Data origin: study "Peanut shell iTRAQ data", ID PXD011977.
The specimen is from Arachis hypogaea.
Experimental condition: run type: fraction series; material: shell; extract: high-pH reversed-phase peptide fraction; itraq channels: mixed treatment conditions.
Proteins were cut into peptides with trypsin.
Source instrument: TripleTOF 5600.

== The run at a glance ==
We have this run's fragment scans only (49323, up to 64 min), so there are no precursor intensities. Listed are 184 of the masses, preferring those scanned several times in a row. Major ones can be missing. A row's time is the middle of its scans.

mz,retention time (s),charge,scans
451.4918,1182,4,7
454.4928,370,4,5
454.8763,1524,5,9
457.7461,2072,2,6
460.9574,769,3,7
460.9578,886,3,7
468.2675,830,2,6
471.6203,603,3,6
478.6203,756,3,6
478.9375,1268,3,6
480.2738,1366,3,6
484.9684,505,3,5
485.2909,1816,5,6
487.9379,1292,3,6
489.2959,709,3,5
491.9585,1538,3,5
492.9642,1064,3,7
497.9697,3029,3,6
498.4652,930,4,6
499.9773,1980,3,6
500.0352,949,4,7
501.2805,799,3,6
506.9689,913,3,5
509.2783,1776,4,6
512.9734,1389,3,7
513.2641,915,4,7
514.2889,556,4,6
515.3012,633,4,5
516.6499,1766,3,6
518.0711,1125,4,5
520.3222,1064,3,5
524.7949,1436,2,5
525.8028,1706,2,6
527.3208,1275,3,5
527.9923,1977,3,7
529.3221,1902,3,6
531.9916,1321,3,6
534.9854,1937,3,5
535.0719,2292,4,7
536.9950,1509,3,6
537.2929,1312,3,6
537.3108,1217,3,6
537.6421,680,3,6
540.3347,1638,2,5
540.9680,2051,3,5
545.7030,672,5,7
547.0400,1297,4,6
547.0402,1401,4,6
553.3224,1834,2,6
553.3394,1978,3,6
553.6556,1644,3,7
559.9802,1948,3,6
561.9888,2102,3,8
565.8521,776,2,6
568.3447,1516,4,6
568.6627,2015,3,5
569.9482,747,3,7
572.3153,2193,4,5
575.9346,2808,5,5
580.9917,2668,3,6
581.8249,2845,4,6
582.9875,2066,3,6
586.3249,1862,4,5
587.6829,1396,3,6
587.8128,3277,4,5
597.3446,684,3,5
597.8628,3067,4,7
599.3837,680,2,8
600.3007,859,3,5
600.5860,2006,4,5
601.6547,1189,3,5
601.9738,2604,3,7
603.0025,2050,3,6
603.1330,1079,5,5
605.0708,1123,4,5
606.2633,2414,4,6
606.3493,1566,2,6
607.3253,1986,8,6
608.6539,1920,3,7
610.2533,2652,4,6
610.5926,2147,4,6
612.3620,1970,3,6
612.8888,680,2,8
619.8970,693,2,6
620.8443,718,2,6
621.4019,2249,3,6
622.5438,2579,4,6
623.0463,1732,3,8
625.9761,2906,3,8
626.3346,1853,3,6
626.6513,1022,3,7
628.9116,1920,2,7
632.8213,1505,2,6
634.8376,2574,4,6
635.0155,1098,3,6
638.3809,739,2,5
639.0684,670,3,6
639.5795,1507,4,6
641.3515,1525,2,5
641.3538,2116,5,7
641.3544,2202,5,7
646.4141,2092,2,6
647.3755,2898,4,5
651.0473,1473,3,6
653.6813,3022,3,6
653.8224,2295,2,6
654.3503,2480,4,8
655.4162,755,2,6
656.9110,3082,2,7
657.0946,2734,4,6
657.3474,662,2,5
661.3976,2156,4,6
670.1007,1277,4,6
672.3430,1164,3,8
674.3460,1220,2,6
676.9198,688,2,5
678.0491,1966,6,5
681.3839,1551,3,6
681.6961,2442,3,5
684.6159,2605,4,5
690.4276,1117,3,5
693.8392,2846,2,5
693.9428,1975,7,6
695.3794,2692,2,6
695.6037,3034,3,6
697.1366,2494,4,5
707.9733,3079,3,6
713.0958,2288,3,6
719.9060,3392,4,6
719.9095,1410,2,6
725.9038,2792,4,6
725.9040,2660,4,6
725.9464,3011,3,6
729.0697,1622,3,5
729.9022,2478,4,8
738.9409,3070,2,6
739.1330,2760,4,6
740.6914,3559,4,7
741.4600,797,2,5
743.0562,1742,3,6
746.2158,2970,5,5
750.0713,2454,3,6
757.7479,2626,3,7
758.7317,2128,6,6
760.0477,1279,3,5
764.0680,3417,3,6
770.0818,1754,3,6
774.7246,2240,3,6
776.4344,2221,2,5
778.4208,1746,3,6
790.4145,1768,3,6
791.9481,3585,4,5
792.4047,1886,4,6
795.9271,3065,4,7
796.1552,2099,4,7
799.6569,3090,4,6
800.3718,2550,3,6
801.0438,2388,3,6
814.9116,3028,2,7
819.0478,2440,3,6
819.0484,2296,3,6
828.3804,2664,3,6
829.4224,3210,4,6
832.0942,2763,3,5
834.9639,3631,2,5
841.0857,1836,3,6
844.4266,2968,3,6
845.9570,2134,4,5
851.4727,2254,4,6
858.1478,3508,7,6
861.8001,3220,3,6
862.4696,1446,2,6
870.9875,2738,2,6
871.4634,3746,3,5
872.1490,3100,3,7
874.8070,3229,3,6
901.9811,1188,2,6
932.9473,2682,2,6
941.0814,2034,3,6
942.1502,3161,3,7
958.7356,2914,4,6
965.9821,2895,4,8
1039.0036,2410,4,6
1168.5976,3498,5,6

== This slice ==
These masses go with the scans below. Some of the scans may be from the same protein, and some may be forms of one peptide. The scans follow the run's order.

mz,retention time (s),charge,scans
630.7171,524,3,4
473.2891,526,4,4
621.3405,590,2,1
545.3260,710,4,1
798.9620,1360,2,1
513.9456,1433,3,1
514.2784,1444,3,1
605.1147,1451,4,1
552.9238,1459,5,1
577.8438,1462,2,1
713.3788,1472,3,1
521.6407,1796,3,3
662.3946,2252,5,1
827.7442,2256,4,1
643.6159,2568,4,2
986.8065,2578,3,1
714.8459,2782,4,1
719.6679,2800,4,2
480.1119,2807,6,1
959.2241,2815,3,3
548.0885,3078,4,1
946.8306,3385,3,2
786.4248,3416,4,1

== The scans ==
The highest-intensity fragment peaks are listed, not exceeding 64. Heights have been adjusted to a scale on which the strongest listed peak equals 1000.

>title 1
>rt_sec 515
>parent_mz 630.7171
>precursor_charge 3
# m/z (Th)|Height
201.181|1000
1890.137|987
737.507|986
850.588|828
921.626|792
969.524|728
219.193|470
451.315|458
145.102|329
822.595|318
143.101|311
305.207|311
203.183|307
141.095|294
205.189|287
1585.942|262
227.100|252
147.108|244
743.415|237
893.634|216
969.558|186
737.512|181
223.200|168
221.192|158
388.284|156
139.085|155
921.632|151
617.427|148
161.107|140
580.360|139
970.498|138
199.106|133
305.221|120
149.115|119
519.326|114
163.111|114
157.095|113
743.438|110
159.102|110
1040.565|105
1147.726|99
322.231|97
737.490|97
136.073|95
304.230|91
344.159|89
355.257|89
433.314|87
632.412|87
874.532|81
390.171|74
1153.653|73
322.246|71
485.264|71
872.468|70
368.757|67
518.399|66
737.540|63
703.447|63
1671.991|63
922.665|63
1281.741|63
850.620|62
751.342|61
Peak annotations:
| m/z | ion |
|---|---|
| 1890.14 | prec |
| 850.59 | b2 |
| 969.52 | y5 |
| 451.32 | y1 |
| 822.60 | a2 |
| 743.42 | y3 |
| 893.63 | a3 |
| 737.51 | b1 |
| 921.63 | b3 |
| 580.36 | y2 |
| 1040.57 | y6 |
| 1147.73 | b5 |
| 1153.65 | y7 |
| 485.26 | y5^2+ |
| 872.47 | y4 |
Best match: (itraq8)-K(itraq8)LAPEYEK(itraq8)
Posterior probability: 0.99

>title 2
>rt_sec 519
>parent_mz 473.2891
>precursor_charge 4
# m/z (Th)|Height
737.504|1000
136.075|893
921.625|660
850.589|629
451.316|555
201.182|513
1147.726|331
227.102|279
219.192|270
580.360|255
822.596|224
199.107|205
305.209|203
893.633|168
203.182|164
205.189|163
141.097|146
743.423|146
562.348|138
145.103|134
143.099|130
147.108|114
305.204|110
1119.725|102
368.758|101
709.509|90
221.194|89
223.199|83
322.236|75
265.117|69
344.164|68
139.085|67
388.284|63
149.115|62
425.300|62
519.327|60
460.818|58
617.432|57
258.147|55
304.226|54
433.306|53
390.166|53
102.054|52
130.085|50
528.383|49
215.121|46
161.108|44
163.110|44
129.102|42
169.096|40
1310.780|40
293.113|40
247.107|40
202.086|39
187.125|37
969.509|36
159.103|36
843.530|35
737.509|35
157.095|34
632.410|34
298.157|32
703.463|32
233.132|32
Same neutral mass as scan 1, at another charge and at about the same time. Recurring here: that scan's b1, b2, b3, b5, y1, y2, y3 and y5.
Peak annotations:
| m/z | ion |
|---|---|
| 136.08 | Imm-Y |
| 921.63 | b3 |
| 850.59 | b2 |
| 451.32 | y1 |
| 1147.73 | b5 |
| 227.10 | internal PE |
| 580.36 | y2 |
| 822.60 | a2 |
| 199.11 | internal PE-28 |
| 305.21 | intact tag |
| 893.63 | a3 |
| 743.42 | y3 |
| 562.35 | y2-18 |
| 1119.73 | a5 |
| 709.51 | a1 |
| 265.12 | internal EY-28 |
| 433.31 | y1-18 |
| 390.17 | internal PEY |
| 102.05 | Imm-E |
| 169.10 | internal AP |
| 1310.78 | b6 |
| 293.11 | internal EY |
| 969.51 | y5 |
| 737.51 | b1 |
Best match: (itraq8)-K(itraq8)LAPEYEK(itraq8)
Posterior probability: 0.99

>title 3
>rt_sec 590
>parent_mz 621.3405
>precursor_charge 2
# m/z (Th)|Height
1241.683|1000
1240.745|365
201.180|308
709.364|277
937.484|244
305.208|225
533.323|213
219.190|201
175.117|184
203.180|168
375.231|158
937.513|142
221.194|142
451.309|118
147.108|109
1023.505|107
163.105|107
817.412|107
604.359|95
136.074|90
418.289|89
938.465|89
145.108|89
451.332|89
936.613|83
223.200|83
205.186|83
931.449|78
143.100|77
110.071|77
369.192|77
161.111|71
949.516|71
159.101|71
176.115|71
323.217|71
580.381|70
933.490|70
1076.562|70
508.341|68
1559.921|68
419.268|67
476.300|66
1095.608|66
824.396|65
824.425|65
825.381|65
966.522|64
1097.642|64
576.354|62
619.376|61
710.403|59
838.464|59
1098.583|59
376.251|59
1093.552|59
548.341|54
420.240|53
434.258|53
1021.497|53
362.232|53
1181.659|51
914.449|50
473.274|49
Peak annotations:
| m/z | ion |
|---|---|
| 1241.68 | prec |
| 709.36 | y6 |
| 533.32 | b2 |
| 175.12 | y1 |
| 604.36 | b3 |
| 136.07 | Imm-Y |
| 418.29 | b1 |
| 824.40 | y7 |
| 966.52 | b6 |
| 838.46 | b5 |
Best match: (itraq8)-IDAYAQTR
Posterior probability: 0.99

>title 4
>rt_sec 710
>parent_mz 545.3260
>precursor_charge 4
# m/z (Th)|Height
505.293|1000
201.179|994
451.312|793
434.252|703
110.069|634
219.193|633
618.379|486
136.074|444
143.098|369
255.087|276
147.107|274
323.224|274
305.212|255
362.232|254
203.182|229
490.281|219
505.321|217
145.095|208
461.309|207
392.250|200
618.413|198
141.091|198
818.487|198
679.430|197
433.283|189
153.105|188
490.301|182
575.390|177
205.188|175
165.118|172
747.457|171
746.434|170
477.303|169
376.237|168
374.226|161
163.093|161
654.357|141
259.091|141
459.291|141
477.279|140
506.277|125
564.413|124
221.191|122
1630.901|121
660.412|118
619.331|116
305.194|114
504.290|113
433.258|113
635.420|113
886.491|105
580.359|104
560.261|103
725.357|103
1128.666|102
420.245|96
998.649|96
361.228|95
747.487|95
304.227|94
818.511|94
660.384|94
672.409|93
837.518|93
Peak annotations:
| m/z | ion |
|---|---|
| 505.29 | b2 |
| 451.31 | y1 |
| 434.25 | b1 |
| 618.38 | b3 |
| 136.07 | Imm-Y |
| 305.21 | intact tag |
| 679.43 | y6-18^2+ |
| 746.43 | b4 |
| 477.30 | a2 |
| 459.29 | y6^3+ |
| 886.49 | b6-18 |
| 998.65 | y3 |
| 837.52 | y9^2+ |
Best match: (itraq8)-EAIQGTYIDK(itraq8)K(itraq8)
Posterior probability: 0.99

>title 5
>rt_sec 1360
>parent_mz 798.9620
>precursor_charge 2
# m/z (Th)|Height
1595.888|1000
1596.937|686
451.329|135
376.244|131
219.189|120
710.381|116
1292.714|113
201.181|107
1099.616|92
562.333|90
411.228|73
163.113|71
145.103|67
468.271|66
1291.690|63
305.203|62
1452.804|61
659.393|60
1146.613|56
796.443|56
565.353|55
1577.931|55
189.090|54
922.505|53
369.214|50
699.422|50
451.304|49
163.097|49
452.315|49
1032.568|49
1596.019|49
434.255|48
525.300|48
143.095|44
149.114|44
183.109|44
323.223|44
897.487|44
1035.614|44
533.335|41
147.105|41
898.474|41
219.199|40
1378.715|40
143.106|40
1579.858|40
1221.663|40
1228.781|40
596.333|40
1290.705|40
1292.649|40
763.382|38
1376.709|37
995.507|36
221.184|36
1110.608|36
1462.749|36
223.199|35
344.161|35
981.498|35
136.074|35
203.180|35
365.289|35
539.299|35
Peak annotations:
| m/z | ion |
|---|---|
| 376.24 | b1 |
| 562.33 | b2 |
| 1146.61 | b7 |
| 565.35 | y2 |
| 922.51 | y5 |
| 1032.57 | b6 |
| 1035.61 | y6 |
| 1221.66 | y7 |
Best match: (itraq8)-AWIEEVNK(itraq8)
Posterior probability: 0.90

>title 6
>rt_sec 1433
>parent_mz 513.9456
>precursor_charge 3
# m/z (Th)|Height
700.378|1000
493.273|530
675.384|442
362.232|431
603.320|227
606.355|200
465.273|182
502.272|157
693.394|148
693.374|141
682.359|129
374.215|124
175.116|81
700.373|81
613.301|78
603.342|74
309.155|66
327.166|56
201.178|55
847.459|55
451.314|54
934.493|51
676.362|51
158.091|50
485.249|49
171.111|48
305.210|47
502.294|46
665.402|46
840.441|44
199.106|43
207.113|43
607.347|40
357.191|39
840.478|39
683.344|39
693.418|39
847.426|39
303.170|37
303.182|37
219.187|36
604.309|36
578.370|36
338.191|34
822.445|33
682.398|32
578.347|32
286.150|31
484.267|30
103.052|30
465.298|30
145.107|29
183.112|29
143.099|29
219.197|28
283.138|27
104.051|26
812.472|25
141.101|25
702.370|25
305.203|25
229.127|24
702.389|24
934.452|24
Peak annotations:
| m/z | ion |
|---|---|
| 493.27 | b2 |
| 675.38 | b4-18 |
| 362.23 | b1 |
| 603.32 | y6 |
| 606.36 | b3 |
| 465.27 | a2 |
| 502.27 | y5 |
| 693.39 | b4 |
| 682.36 | y7-18 |
| 374.22 | y4 |
| 175.12 | y1 |
| 700.37 | y7 |
| 309.16 | internal PTQ-18 |
| 327.17 | internal PTQ |
| 158.09 | y1-17 |
| 485.25 | y5-17 |
| 171.11 | internal PT-28 |
| 305.21 | intact tag |
| 199.11 | internal PT |
| 357.19 | y4-17 |
| 683.34 | y7-17 |
| 847.43 | y8 |
| 303.18 | y3 |
| 578.37 | a3 |
| 822.45 | b5-18 |
| 286.15 | y3-17 |
| 104.05 | Imm-M |
| 229.13 | y2-17 |
Best match: (itraq8)-GMLSFPTQAGAR
Posterior probability: 0.99

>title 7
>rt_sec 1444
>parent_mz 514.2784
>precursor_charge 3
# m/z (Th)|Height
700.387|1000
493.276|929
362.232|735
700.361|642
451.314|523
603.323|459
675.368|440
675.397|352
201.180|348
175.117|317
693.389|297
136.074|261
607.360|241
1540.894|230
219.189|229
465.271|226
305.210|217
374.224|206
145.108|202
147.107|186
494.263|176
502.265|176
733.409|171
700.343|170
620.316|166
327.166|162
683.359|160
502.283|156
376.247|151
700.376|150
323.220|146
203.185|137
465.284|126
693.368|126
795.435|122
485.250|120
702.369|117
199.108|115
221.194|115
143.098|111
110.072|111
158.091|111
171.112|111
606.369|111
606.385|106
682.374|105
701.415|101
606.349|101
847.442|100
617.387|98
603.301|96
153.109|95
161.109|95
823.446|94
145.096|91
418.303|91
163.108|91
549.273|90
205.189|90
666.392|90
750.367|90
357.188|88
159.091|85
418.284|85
Peak annotations:
| m/z | ion |
|---|---|
| 493.28 | b2 |
| 362.23 | b1 |
| 603.32 | y6 |
| 675.37 | b4-18 |
| 175.12 | y1 |
| 693.39 | b4 |
| 305.21 | intact tag |
| 502.27 | y5 |
| 327.17 | internal PTQ |
| 683.36 | y7-17 |
| 700.38 | y7 |
| 465.28 | a2 |
| 485.25 | y5-17 |
| 158.09 | y1-17 |
| 682.37 | y7-18 |
| 606.35 | b3 |
| 847.44 | y8 |
| 357.19 | y4-17 |
Best match: (itraq8)-GMLSFPTQAGAR isolated at M+1
Posterior probability: 0.99

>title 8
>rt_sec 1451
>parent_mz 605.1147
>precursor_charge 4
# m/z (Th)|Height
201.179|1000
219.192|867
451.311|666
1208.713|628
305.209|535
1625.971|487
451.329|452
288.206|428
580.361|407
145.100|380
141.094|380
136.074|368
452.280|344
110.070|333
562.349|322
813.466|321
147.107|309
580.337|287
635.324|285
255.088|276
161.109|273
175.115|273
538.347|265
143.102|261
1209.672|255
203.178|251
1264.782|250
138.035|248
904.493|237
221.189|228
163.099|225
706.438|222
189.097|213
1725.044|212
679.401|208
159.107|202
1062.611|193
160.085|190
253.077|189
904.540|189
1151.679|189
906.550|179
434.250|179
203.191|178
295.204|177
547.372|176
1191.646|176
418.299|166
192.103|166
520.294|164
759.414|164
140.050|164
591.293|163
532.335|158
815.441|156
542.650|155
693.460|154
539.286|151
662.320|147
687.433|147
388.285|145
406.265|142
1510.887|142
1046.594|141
Peak annotations:
| m/z | ion |
|---|---|
| 451.31 | y1 |
| 1625.97 | b8 |
| 580.36 | y2 |
| 562.35 | y2-18 |
| 813.47 | b8^2+ |
| 1264.78 | b5 |
| 706.44 | b6^2+ |
| 1725.04 | b9 |
| 1151.68 | b4 |
| 542.65 | b8^3+ |
Best match: (itraq8)-K(itraq8)REEIFVDVIEK(itraq8)
Posterior probability: 0.99

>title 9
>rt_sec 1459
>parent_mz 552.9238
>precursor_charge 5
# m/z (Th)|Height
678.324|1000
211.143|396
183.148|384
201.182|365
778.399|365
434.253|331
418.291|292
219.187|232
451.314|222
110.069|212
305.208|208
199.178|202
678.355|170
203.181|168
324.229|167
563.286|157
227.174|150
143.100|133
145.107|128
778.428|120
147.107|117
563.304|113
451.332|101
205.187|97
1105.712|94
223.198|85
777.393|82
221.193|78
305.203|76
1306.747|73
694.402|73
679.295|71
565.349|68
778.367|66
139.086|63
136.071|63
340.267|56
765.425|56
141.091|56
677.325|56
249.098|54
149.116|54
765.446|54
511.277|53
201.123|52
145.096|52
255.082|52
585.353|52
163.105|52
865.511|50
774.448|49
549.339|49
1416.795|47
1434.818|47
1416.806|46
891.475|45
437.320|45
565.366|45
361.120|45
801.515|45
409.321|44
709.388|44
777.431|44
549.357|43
Peak annotations:
| m/z | ion |
|---|---|
| 678.32 | b3 |
| 434.25 | b1 |
| 451.31 | y1 |
| 110.07 | Imm-H |
| 305.21 | intact tag |
| 324.23 | internal PLI |
| 563.30 | b2 |
| 777.39 | b4 |
| 1306.75 | y6 |
| 765.45 | y8-18^2+ |
| 585.35 | y5^2+ |
| 774.45 | y8^2+ |
| 1434.82 | y7 |
| 1416.81 | y7-18 |
| 709.39 | y7-17^2+ |
Best match: (itraq8)-EEDVPLIIIQHNDGK(itraq8)K(itraq8)
Posterior probability: 0.99

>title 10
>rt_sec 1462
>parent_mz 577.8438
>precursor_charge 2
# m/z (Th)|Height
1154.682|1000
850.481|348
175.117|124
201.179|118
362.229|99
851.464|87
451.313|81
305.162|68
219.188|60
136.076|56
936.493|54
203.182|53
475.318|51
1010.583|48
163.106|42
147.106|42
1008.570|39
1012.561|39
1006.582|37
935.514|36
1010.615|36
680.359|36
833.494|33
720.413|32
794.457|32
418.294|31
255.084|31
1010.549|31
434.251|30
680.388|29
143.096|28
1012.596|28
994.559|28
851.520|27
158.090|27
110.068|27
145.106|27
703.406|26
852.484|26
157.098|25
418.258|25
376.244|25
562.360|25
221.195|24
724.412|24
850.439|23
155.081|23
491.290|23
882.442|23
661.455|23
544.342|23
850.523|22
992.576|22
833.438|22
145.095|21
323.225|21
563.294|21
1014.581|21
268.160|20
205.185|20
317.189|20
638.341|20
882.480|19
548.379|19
Peak annotations:
| m/z | ion |
|---|---|
| 175.12 | y1 |
| 362.23 | b1 |
| 305.16 | y2-17 |
| 475.32 | b2 |
| 680.36 | y6 |
| 833.49 | b6 |
| 720.41 | b5 |
| 158.09 | y1-17 |
| 562.36 | b3 |
| 544.34 | b3-18 |
Best match: (itraq8)-GISASLFR
Posterior probability: 0.90

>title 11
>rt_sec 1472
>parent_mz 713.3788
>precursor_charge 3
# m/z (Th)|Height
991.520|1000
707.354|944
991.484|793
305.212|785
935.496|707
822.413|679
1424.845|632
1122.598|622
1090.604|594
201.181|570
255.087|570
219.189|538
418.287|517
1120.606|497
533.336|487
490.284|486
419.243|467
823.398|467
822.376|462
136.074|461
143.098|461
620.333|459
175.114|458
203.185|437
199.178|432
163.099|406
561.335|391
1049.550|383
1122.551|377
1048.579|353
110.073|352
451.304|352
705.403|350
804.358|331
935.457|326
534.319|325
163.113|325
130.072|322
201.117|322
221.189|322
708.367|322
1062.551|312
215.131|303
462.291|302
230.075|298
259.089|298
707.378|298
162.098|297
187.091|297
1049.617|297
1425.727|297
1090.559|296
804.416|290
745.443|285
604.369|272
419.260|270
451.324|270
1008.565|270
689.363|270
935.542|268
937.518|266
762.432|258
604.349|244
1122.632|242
Peak annotations:
| m/z | ion |
|---|---|
| 991.48 | b8 |
| 305.21 | intact tag |
| 935.50 | y9 |
| 620.33 | y6 |
| 1048.58 | y10 |
| 705.40 | b4 |
| 130.07 | y2-17^2+ |
| 708.37 | y15-18^2+ |
| 707.38 | y7 |
| 1090.56 | b9 |
| 604.37 | b3 |
| 689.36 | y7-18 |
| 762.43 | b5 |
Best match: (itraq8)-IDATGN(deam)GGVIIDSGTSVTR
Posterior probability: 0.65

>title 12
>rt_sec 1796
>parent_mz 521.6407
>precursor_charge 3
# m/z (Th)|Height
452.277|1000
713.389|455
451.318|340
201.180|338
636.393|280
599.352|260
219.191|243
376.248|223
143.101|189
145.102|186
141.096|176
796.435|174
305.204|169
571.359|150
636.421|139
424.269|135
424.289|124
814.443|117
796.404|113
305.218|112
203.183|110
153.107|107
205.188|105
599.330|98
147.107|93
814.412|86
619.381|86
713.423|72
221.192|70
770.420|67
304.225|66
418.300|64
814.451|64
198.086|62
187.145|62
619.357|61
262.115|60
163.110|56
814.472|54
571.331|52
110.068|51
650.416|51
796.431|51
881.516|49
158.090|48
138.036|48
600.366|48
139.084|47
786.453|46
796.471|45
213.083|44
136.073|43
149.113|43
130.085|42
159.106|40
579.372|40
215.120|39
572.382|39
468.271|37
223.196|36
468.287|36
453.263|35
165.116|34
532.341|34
Peak annotations:
| m/z | ion |
|---|---|
| 452.28 | b1 |
| 713.39 | b3 |
| 451.32 | y1 |
| 636.39 | y3 |
| 599.35 | b2 |
| 571.36 | a2 |
| 424.29 | a1 |
| 814.44 | b4 |
| 619.38 | y3-17 |
| 796.43 | b4-18 |
Best match: (itraq8)-FFNTLNAK(itraq8)
Posterior probability: 0.99

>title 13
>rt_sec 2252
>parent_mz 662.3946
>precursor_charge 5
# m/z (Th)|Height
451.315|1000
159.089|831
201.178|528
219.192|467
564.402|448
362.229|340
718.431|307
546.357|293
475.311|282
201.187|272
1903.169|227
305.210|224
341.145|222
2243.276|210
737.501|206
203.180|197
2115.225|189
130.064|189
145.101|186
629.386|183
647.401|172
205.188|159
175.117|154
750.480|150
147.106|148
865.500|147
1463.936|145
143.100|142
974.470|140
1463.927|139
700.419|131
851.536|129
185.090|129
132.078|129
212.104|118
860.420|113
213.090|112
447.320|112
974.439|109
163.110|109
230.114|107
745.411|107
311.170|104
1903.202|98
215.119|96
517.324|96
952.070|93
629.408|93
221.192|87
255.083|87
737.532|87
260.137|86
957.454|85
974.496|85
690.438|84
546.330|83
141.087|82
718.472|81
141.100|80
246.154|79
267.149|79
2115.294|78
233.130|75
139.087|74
Peak annotations:
| m/z | ion |
|---|---|
| 451.32 | y1 |
| 159.09 | Imm-W |
| 564.40 | y2 |
| 1903.17 | b8 |
| 305.21 | intact tag |
| 341.15 | internal PDQ |
| 2243.28 | b11 |
| 737.50 | b1 |
| 2115.23 | b10 |
| 750.48 | y3 |
| 1463.94 | b4 |
| 851.54 | y4 |
| 311.17 | internal PNV |
| 952.07 | b8^2+ |
Best match: (itraq8)-K(itraq8)FFK(itraq8)PNVEPDQLTTWLK(itraq8)
Posterior probability: 0.99

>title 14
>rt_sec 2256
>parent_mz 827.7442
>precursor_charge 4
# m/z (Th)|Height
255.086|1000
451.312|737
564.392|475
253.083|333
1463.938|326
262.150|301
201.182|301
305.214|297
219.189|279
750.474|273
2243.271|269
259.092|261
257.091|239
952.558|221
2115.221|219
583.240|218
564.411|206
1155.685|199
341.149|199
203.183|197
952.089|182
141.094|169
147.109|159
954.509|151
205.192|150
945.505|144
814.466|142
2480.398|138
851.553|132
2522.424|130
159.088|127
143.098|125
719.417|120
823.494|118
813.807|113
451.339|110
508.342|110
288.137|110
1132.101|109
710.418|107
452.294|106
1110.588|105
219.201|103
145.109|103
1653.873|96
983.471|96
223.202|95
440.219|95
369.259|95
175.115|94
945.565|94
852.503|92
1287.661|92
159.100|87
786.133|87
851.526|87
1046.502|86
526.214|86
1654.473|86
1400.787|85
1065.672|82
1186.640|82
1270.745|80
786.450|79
Same neutral mass as scan 13, at another charge and at about the same time. Recurring here: that scan's b4, b8^2+, b10, b11, y1, y2, y3 and y4.
Peak annotations:
| m/z | ion |
|---|---|
| 451.31 | y1 |
| 1463.94 | b4 |
| 305.21 | intact tag |
| 750.47 | y3 |
| 2243.27 | b11 |
| 952.56 | y5 |
| 2115.22 | b10 |
| 564.41 | y2 |
| 952.09 | b8^2+ |
| 159.09 | Imm-W |
| 823.49 | prec-17^4+ |
| 369.26 | b1^2+ |
| 786.13 | b12^3+ |
| 851.53 | y4 |
| 1654.47 | prec^2+ |
| 1065.67 | y6 |
| 1270.75 | b14-18^2+ |
Best match: (itraq8)-K(itraq8)FFK(itraq8)PNVEPDQLTTWLK(itraq8)
Posterior probability: 0.99

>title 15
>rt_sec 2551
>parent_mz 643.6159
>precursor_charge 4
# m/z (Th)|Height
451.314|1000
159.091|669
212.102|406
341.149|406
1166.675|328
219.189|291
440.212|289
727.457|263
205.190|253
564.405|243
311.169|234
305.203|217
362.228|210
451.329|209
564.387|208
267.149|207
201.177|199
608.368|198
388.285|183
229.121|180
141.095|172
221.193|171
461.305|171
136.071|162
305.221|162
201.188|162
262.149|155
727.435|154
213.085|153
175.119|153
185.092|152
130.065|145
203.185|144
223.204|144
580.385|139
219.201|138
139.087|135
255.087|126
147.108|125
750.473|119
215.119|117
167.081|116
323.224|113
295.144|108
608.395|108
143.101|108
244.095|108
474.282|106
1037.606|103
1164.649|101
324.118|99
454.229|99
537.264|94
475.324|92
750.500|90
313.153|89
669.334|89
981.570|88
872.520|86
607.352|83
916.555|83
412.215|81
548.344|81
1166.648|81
Against scan 13, this peptide measures about 736.50 Da lighter. Recurring here: that scan's y1, y2 and y3. Moved by the same mass: scan 13's b4 to 727.44 (b3 here), b8 to 1166.65 (b7 here).
Peak annotations:
| m/z | ion |
|---|---|
| 451.31 | y1 |
| 159.09 | Imm-W |
| 440.21 | internal PNVE |
| 564.41 | y2 |
| 311.17 | internal PNV |
| 267.15 | a2 |
| 727.44 | b3 |
| 750.47 | y3 |
| 295.14 | b2 |
| 1037.61 | b6 |
| 454.23 | internal PDQL |
| 537.26 | internal PNVEP |
| 1166.65 | b7 |
Best match: FFK(itraq8)PNVEPDQLTTWLK(itraq8)
Posterior probability: 0.90

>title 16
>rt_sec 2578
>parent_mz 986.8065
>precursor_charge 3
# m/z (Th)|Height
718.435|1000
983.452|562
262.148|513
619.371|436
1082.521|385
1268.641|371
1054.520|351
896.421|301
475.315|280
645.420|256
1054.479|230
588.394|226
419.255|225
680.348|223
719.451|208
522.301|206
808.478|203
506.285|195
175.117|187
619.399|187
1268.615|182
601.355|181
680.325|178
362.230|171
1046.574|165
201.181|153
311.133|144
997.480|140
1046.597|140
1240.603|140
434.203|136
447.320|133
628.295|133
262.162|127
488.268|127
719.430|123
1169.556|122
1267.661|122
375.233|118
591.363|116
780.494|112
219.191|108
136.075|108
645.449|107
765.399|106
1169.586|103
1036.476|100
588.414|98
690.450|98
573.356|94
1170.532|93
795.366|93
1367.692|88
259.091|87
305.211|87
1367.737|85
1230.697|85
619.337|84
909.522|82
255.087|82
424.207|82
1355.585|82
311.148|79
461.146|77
Peak annotations:
| m/z | ion |
|---|---|
| 718.44 | b4 |
| 262.15 | y2 |
| 619.37 | b3 |
| 896.42 | y7 |
| 1054.48 | y9 |
| 419.26 | b1 |
| 522.30 | y4 |
| 506.29 | b2 |
| 175.12 | y1 |
| 601.36 | b3-18 |
| 1046.57 | b8 |
| 997.48 | y8 |
| 488.27 | b2-18 |
| 375.23 | y3 |
| 765.40 | y6 |
| 1036.48 | y9-18 |
| 1170.53 | y22^2+ |
| 305.21 | intact tag |
| 1230.70 | b10 |
| 1355.59 | y12 |
Best match: (itraq8)-NSLVPSGSIADEEDADGTMNEFLSR
Posterior probability: 0.99

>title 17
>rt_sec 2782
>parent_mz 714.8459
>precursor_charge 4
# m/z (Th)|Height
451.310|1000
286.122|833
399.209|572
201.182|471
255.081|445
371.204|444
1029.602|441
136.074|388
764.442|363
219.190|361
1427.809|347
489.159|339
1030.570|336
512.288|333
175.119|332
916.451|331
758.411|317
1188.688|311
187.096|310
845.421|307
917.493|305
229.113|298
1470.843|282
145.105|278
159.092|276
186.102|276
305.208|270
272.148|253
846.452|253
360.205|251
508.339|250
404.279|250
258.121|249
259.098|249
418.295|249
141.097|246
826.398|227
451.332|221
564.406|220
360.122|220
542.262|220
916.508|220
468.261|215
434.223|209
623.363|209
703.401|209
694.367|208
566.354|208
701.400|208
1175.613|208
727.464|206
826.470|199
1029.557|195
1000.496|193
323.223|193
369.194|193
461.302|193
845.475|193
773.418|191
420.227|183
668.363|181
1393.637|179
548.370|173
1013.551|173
Peak annotations: -
Best match: no reliable match

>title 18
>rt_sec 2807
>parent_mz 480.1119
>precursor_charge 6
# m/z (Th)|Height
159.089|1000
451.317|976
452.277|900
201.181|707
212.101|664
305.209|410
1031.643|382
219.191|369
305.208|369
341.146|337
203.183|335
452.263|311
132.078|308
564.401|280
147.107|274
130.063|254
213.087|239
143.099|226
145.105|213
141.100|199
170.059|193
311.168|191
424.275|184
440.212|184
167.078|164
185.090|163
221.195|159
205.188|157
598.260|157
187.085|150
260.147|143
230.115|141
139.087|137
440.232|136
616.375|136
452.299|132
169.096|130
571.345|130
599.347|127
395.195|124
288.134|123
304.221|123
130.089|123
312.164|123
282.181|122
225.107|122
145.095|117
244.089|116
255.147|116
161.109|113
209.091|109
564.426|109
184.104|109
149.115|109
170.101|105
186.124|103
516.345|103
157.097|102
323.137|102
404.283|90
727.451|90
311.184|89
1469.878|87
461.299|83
Compared with scan 15, this peptide measures about 304.19 Da heavier. The peaks in common include that scan's y1 and y2. Moved by the same mass: scan 15's b2 to 599.35, b3 to 1031.64.
Peak annotations:
| m/z | ion |
|---|---|
| 159.09 | Imm-W |
| 451.32 | y1 |
| 452.28 | b1 |
| 305.21 | intact tag |
| 1031.64 | b3 |
| 341.15 | internal PDQ |
| 564.40 | y2 |
| 311.17 | internal PNV |
| 440.21 | internal PNVE |
| 599.35 | b2 |
Best match: (itraq8)-FFK(itraq8)PNVEPDQLTTWLK(itraq8)
Posterior probability: 0.90

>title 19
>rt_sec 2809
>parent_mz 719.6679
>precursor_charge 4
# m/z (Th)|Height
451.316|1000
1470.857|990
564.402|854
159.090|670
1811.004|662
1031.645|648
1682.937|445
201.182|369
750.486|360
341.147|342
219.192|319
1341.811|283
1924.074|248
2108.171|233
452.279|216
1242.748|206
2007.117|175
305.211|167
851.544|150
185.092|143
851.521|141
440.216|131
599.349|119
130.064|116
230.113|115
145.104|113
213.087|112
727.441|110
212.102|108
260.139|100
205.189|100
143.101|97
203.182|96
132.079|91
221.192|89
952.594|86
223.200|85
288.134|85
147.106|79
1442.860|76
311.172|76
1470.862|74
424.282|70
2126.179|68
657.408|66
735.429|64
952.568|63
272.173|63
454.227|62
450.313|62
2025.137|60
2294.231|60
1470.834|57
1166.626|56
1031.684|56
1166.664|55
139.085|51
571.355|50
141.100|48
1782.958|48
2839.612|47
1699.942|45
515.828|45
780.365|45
The same neutral mass as scan 18, in a different charge state and at about the same time. Shared peaks include that scan's b1, b2, b3, y1 and y2.
Peak annotations:
| m/z | ion |
|---|---|
| 451.32 | y1 |
| 1470.86 | b7 |
| 564.40 | y2 |
| 159.09 | Imm-W |
| 1811.00 | b10 |
| 1031.65 | b3 |
| 1682.94 | b9 |
| 750.49 | y3 |
| 341.15 | internal PDQ |
| 1341.81 | b6 |
| 1924.07 | b11 |
| 2108.17 | b13-18 |
| 452.28 | b1 |
| 1242.75 | b5 |
| 2007.12 | b12-18 |
| 305.21 | intact tag |
| 185.09 | internal PD-28 |
| 851.52 | y4 |
| 440.22 | internal PNVE |
| 599.35 | b2 |
| 213.09 | internal PD |
| 212.10 | internal PN |
| 260.14 | internal TW-28 |
| 288.13 | internal TW |
| 1442.86 | a7 |
| 311.17 | internal PNV |
| 424.28 | a1 |
| 2126.18 | b13 |
| 952.57 | y5 |
| 454.23 | internal PDQL |
| 2025.14 | b12 |
| 2294.23 | b14-18 |
| 571.36 | a2 |
Best match: (itraq8)-FFK(itraq8)PNVEPDQLTTWLK(itraq8)
Posterior probability: 0.99

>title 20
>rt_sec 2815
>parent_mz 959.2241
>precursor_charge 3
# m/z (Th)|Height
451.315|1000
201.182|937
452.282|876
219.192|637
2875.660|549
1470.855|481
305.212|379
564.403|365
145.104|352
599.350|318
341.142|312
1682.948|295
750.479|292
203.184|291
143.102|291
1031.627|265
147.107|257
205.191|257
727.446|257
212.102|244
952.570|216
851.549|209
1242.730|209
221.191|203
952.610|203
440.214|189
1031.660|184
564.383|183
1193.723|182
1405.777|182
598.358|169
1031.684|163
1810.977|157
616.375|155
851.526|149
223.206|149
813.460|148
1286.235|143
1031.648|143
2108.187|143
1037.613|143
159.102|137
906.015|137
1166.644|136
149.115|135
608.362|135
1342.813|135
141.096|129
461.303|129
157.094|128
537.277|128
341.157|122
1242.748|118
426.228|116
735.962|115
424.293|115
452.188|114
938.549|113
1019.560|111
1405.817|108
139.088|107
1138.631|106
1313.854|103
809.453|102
The same neutral mass as scan 19, at another charge and at about the same time. Shared peaks include scan 19's b7, b9, b10, y1, y2, y3, y4 and y5.
Peak annotations:
| m/z | ion |
|---|---|
| 451.32 | y1 |
| 452.28 | b1 |
| 2875.66 | prec |
| 1470.86 | b7 |
| 305.21 | intact tag |
| 564.40 | y2 |
| 599.35 | b2 |
| 1682.95 | b9 |
| 750.48 | y3 |
| 952.57 | y5 |
| 440.21 | internal PNVE |
| 1193.72 | y7 |
| 1810.98 | b10 |
| 851.53 | y4 |
| 1031.65 | b3 |
| 2108.19 | b13-18 |
| 906.02 | b10^2+ |
| 1242.75 | b5 |
| 424.29 | a1 |
| 1405.82 | y9 |
Best match: (itraq8)-FFK(itraq8)PNVEPDQLTTWLK(itraq8)
Posterior probability: 0.99

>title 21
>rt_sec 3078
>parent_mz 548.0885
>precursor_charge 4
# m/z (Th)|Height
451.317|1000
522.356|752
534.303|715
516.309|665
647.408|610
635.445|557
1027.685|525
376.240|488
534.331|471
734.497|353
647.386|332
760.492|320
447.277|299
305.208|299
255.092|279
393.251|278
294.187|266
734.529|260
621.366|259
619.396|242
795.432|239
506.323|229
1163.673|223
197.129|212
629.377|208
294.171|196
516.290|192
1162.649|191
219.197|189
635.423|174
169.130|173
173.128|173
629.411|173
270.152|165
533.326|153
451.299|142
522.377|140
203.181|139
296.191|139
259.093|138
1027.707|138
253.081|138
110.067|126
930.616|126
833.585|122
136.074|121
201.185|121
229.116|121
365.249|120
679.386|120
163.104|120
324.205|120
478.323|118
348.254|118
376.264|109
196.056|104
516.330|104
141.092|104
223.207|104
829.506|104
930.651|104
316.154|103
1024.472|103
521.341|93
Peak annotations:
| m/z | ion |
|---|---|
| 451.32 | y1 |
| 522.36 | y2 |
| 516.31 | b3-18 |
| 647.41 | b4 |
| 635.45 | y3 |
| 1027.69 | y7 |
| 734.50 | y4 |
| 760.49 | b5 |
| 393.25 | internal PPVV |
| 619.40 | y9-18^2+ |
| 506.32 | a3 |
| 1162.65 | b9 |
| 930.62 | y6 |
| 833.59 | y5 |
| 348.25 | a1 |
| 829.51 | b6-18 |
Best match: (itraq8)-AASILSSLDPPVVLAK(itraq8)
Posterior probability: 0.99

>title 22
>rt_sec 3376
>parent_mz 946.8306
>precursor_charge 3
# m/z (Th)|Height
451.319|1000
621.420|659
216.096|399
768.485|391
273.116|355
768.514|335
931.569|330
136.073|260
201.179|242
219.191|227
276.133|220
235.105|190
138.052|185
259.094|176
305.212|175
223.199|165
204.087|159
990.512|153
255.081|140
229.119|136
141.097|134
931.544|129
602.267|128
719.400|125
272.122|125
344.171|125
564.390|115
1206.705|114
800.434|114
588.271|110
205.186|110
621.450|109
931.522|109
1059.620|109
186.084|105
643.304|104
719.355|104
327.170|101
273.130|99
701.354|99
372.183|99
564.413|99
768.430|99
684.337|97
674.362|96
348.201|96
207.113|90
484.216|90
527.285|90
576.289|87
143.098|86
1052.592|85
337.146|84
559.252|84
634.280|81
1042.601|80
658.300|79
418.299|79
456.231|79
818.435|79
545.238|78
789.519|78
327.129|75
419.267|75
Peak annotations:
| m/z | ion |
|---|---|
| 451.32 | y1 |
| 621.42 | y3 |
| 216.10 | b2 |
| 768.49 | y4 |
| 273.12 | b3 |
| 136.07 | Imm-Y |
| 276.13 | internal FQ |
| 235.11 | internal SF |
| 305.21 | intact tag |
| 229.12 | internal VE |
| 931.54 | y5 |
| 272.12 | internal VGD |
| 1206.71 | y7 |
| 800.43 | b8-18 |
| 588.27 | b6-18 |
| 1059.62 | y6 |
| 719.36 | b7 |
| 701.35 | b7-18 |
| 372.18 | b4 |
| 564.41 | y2 |
| 207.11 | internal SF-28 |
| 1042.60 | y6-17 |
| 818.44 | b8 |
Best match: SQGVSFLVGDVEASQGAFQYFGLK(itraq8)
Posterior probability: 0.90

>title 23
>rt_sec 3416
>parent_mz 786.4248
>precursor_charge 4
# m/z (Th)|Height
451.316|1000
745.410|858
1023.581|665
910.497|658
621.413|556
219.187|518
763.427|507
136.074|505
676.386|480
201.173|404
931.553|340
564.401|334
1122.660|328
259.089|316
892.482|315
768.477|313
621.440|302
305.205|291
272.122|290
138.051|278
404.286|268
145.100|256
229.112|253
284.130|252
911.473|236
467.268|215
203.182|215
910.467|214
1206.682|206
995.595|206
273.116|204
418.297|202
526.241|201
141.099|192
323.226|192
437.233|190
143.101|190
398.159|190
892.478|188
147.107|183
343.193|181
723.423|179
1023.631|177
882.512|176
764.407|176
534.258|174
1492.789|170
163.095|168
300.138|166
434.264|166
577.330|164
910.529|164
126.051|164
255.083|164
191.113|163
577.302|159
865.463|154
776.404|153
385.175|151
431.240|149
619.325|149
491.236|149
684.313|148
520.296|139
Compared with scan 22, the neutral mass is about 304.20 Da heavier. Shared peaks include scan 22's y1, y2, y3, y4, y5 and y7. Shifted by that mass: that scan's b2 to 520.30, b3 to 577.33, b4 to 676.39, b8 to 1122.66.
Peak annotations:
| m/z | ion |
|---|---|
| 451.32 | y1 |
| 745.41 | b5-18 |
| 1023.58 | b7 |
| 910.50 | b6 |
| 621.41 | y3 |
| 763.43 | b5 |
| 136.07 | Imm-Y |
| 676.39 | b4 |
| 931.55 | y5 |
| 564.40 | y2 |
| 1122.66 | b8 |
| 892.48 | b6-18 |
| 768.48 | y4 |
| 272.12 | internal VGD |
| 1206.68 | y7 |
| 577.33 | b3 |
| 520.30 | b2 |
Best match: (itraq8)-SQGVSFLVGDVEASQGAFQYFGLK(itraq8)
Posterior probability: 0.99

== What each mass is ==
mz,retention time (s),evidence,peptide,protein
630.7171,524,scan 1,(itraq8)-K(itraq8)LAPEYEK(itraq8),Protein disulfide-isomerase (A0A445C9Y8)
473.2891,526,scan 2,(itraq8)-K(itraq8)LAPEYEK(itraq8),Protein disulfide-isomerase (A0A445C9Y8)
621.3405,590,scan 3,(itraq8)-IDAYAQTR,glutathione transferase (A0A445AGE9)
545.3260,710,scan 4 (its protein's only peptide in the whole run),(itraq8)-EAIQGTYIDK(itraq8)K(itraq8),Small ribosomal subunit protein uS17 (A0A445DTK9) (rests on one peptide)
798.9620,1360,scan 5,(itraq8)-AWIEEVNK(itraq8),glutathione transferase (A0A445AGE9)
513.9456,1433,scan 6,(itraq8)-GMLSFPTQAGAR,Peptidase A1 domain-containing protein (A0A445ACL8)
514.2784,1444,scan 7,(itraq8)-GMLSFPTQAGAR isolated at M+1,Peptidase A1 domain-containing protein (A0A445ACL8)
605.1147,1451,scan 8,(itraq8)-K(itraq8)REEIFVDVIEK(itraq8),MHD domain-containing protein (A0A444YGE5)
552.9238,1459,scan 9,(itraq8)-EEDVPLIIIQHNDGK(itraq8)K(itraq8),Protein disulfide-isomerase (A0A445C9Y8)
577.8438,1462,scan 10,(itraq8)-GISASLFR,Peptidase A1 domain-containing protein (A0A445ACL8)
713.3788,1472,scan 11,(itraq8)-IDATGN(deam)GGVIIDSGTSVTR (uncertain),"a variant or close relative of Peptidase A1 domain-containing protein (A0A445ACL8), if the peptide is right"
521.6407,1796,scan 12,(itraq8)-FFNTLNAK(itraq8),Protein disulfide-isomerase (A0A445C9Y8)
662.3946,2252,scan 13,(itraq8)-K(itraq8)FFK(itraq8)PNVEPDQLTTWLK(itraq8),Protein disulfide-isomerase (A0A445C9Y8)
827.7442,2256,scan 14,(itraq8)-K(itraq8)FFK(itraq8)PNVEPDQLTTWLK(itraq8),Protein disulfide-isomerase (A0A445C9Y8)
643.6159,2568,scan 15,FFK(itraq8)PNVEPDQLTTWLK(itraq8),Protein disulfide-isomerase (A0A445C9Y8)
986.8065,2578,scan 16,(itraq8)-NSLVPSGSIADEEDADGTMNEFLSR,PROP1-like PPR domain-containing protein (A0A444YWU7)
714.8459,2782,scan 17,unassigned,-
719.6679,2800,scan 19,(itraq8)-FFK(itraq8)PNVEPDQLTTWLK(itraq8),Protein disulfide-isomerase (A0A445C9Y8)
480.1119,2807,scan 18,(itraq8)-FFK(itraq8)PNVEPDQLTTWLK(itraq8),Protein disulfide-isomerase (A0A445C9Y8)
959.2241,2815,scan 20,(itraq8)-FFK(itraq8)PNVEPDQLTTWLK(itraq8),Protein disulfide-isomerase (A0A445C9Y8)
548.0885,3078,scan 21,(itraq8)-AASILSSLDPPVVLAK(itraq8),Protein disulfide-isomerase (A0A445C9Y8)
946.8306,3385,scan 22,SQGVSFLVGDVEASQGAFQYFGLK(itraq8),Protein disulfide-isomerase (A0A445C9Y8)
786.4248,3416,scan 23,(itraq8)-SQGVSFLVGDVEASQGAFQYFGLK(itraq8),Protein disulfide-isomerase (A0A445C9Y8)

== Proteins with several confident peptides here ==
- Scans 1, 2, 9, 12, 13, 14, 15, 18, 19, 20, 21, 22 and 23: 7 peptides of Protein disulfide-isomerase (Ahy_A07g033739, A0A445C9Y8). These scans cover residues 68-91, 266-273 and 301-356 of its 509 residues.
- Scans 3 and 5: 2 peptides of glutathione transferase (Ahy_B02g059269, A0A445AGE9). These scans cover residues 204-219 of its 241 residues.
- Scans 6, 7 and 10: 2 peptides of Peptidase A1 domain-containing protein (Ahy_B02g057577, A0A445ACL8). These scans cover residues 36-47 and 110-117 of its 249 residues. Scan 11 may belong here too.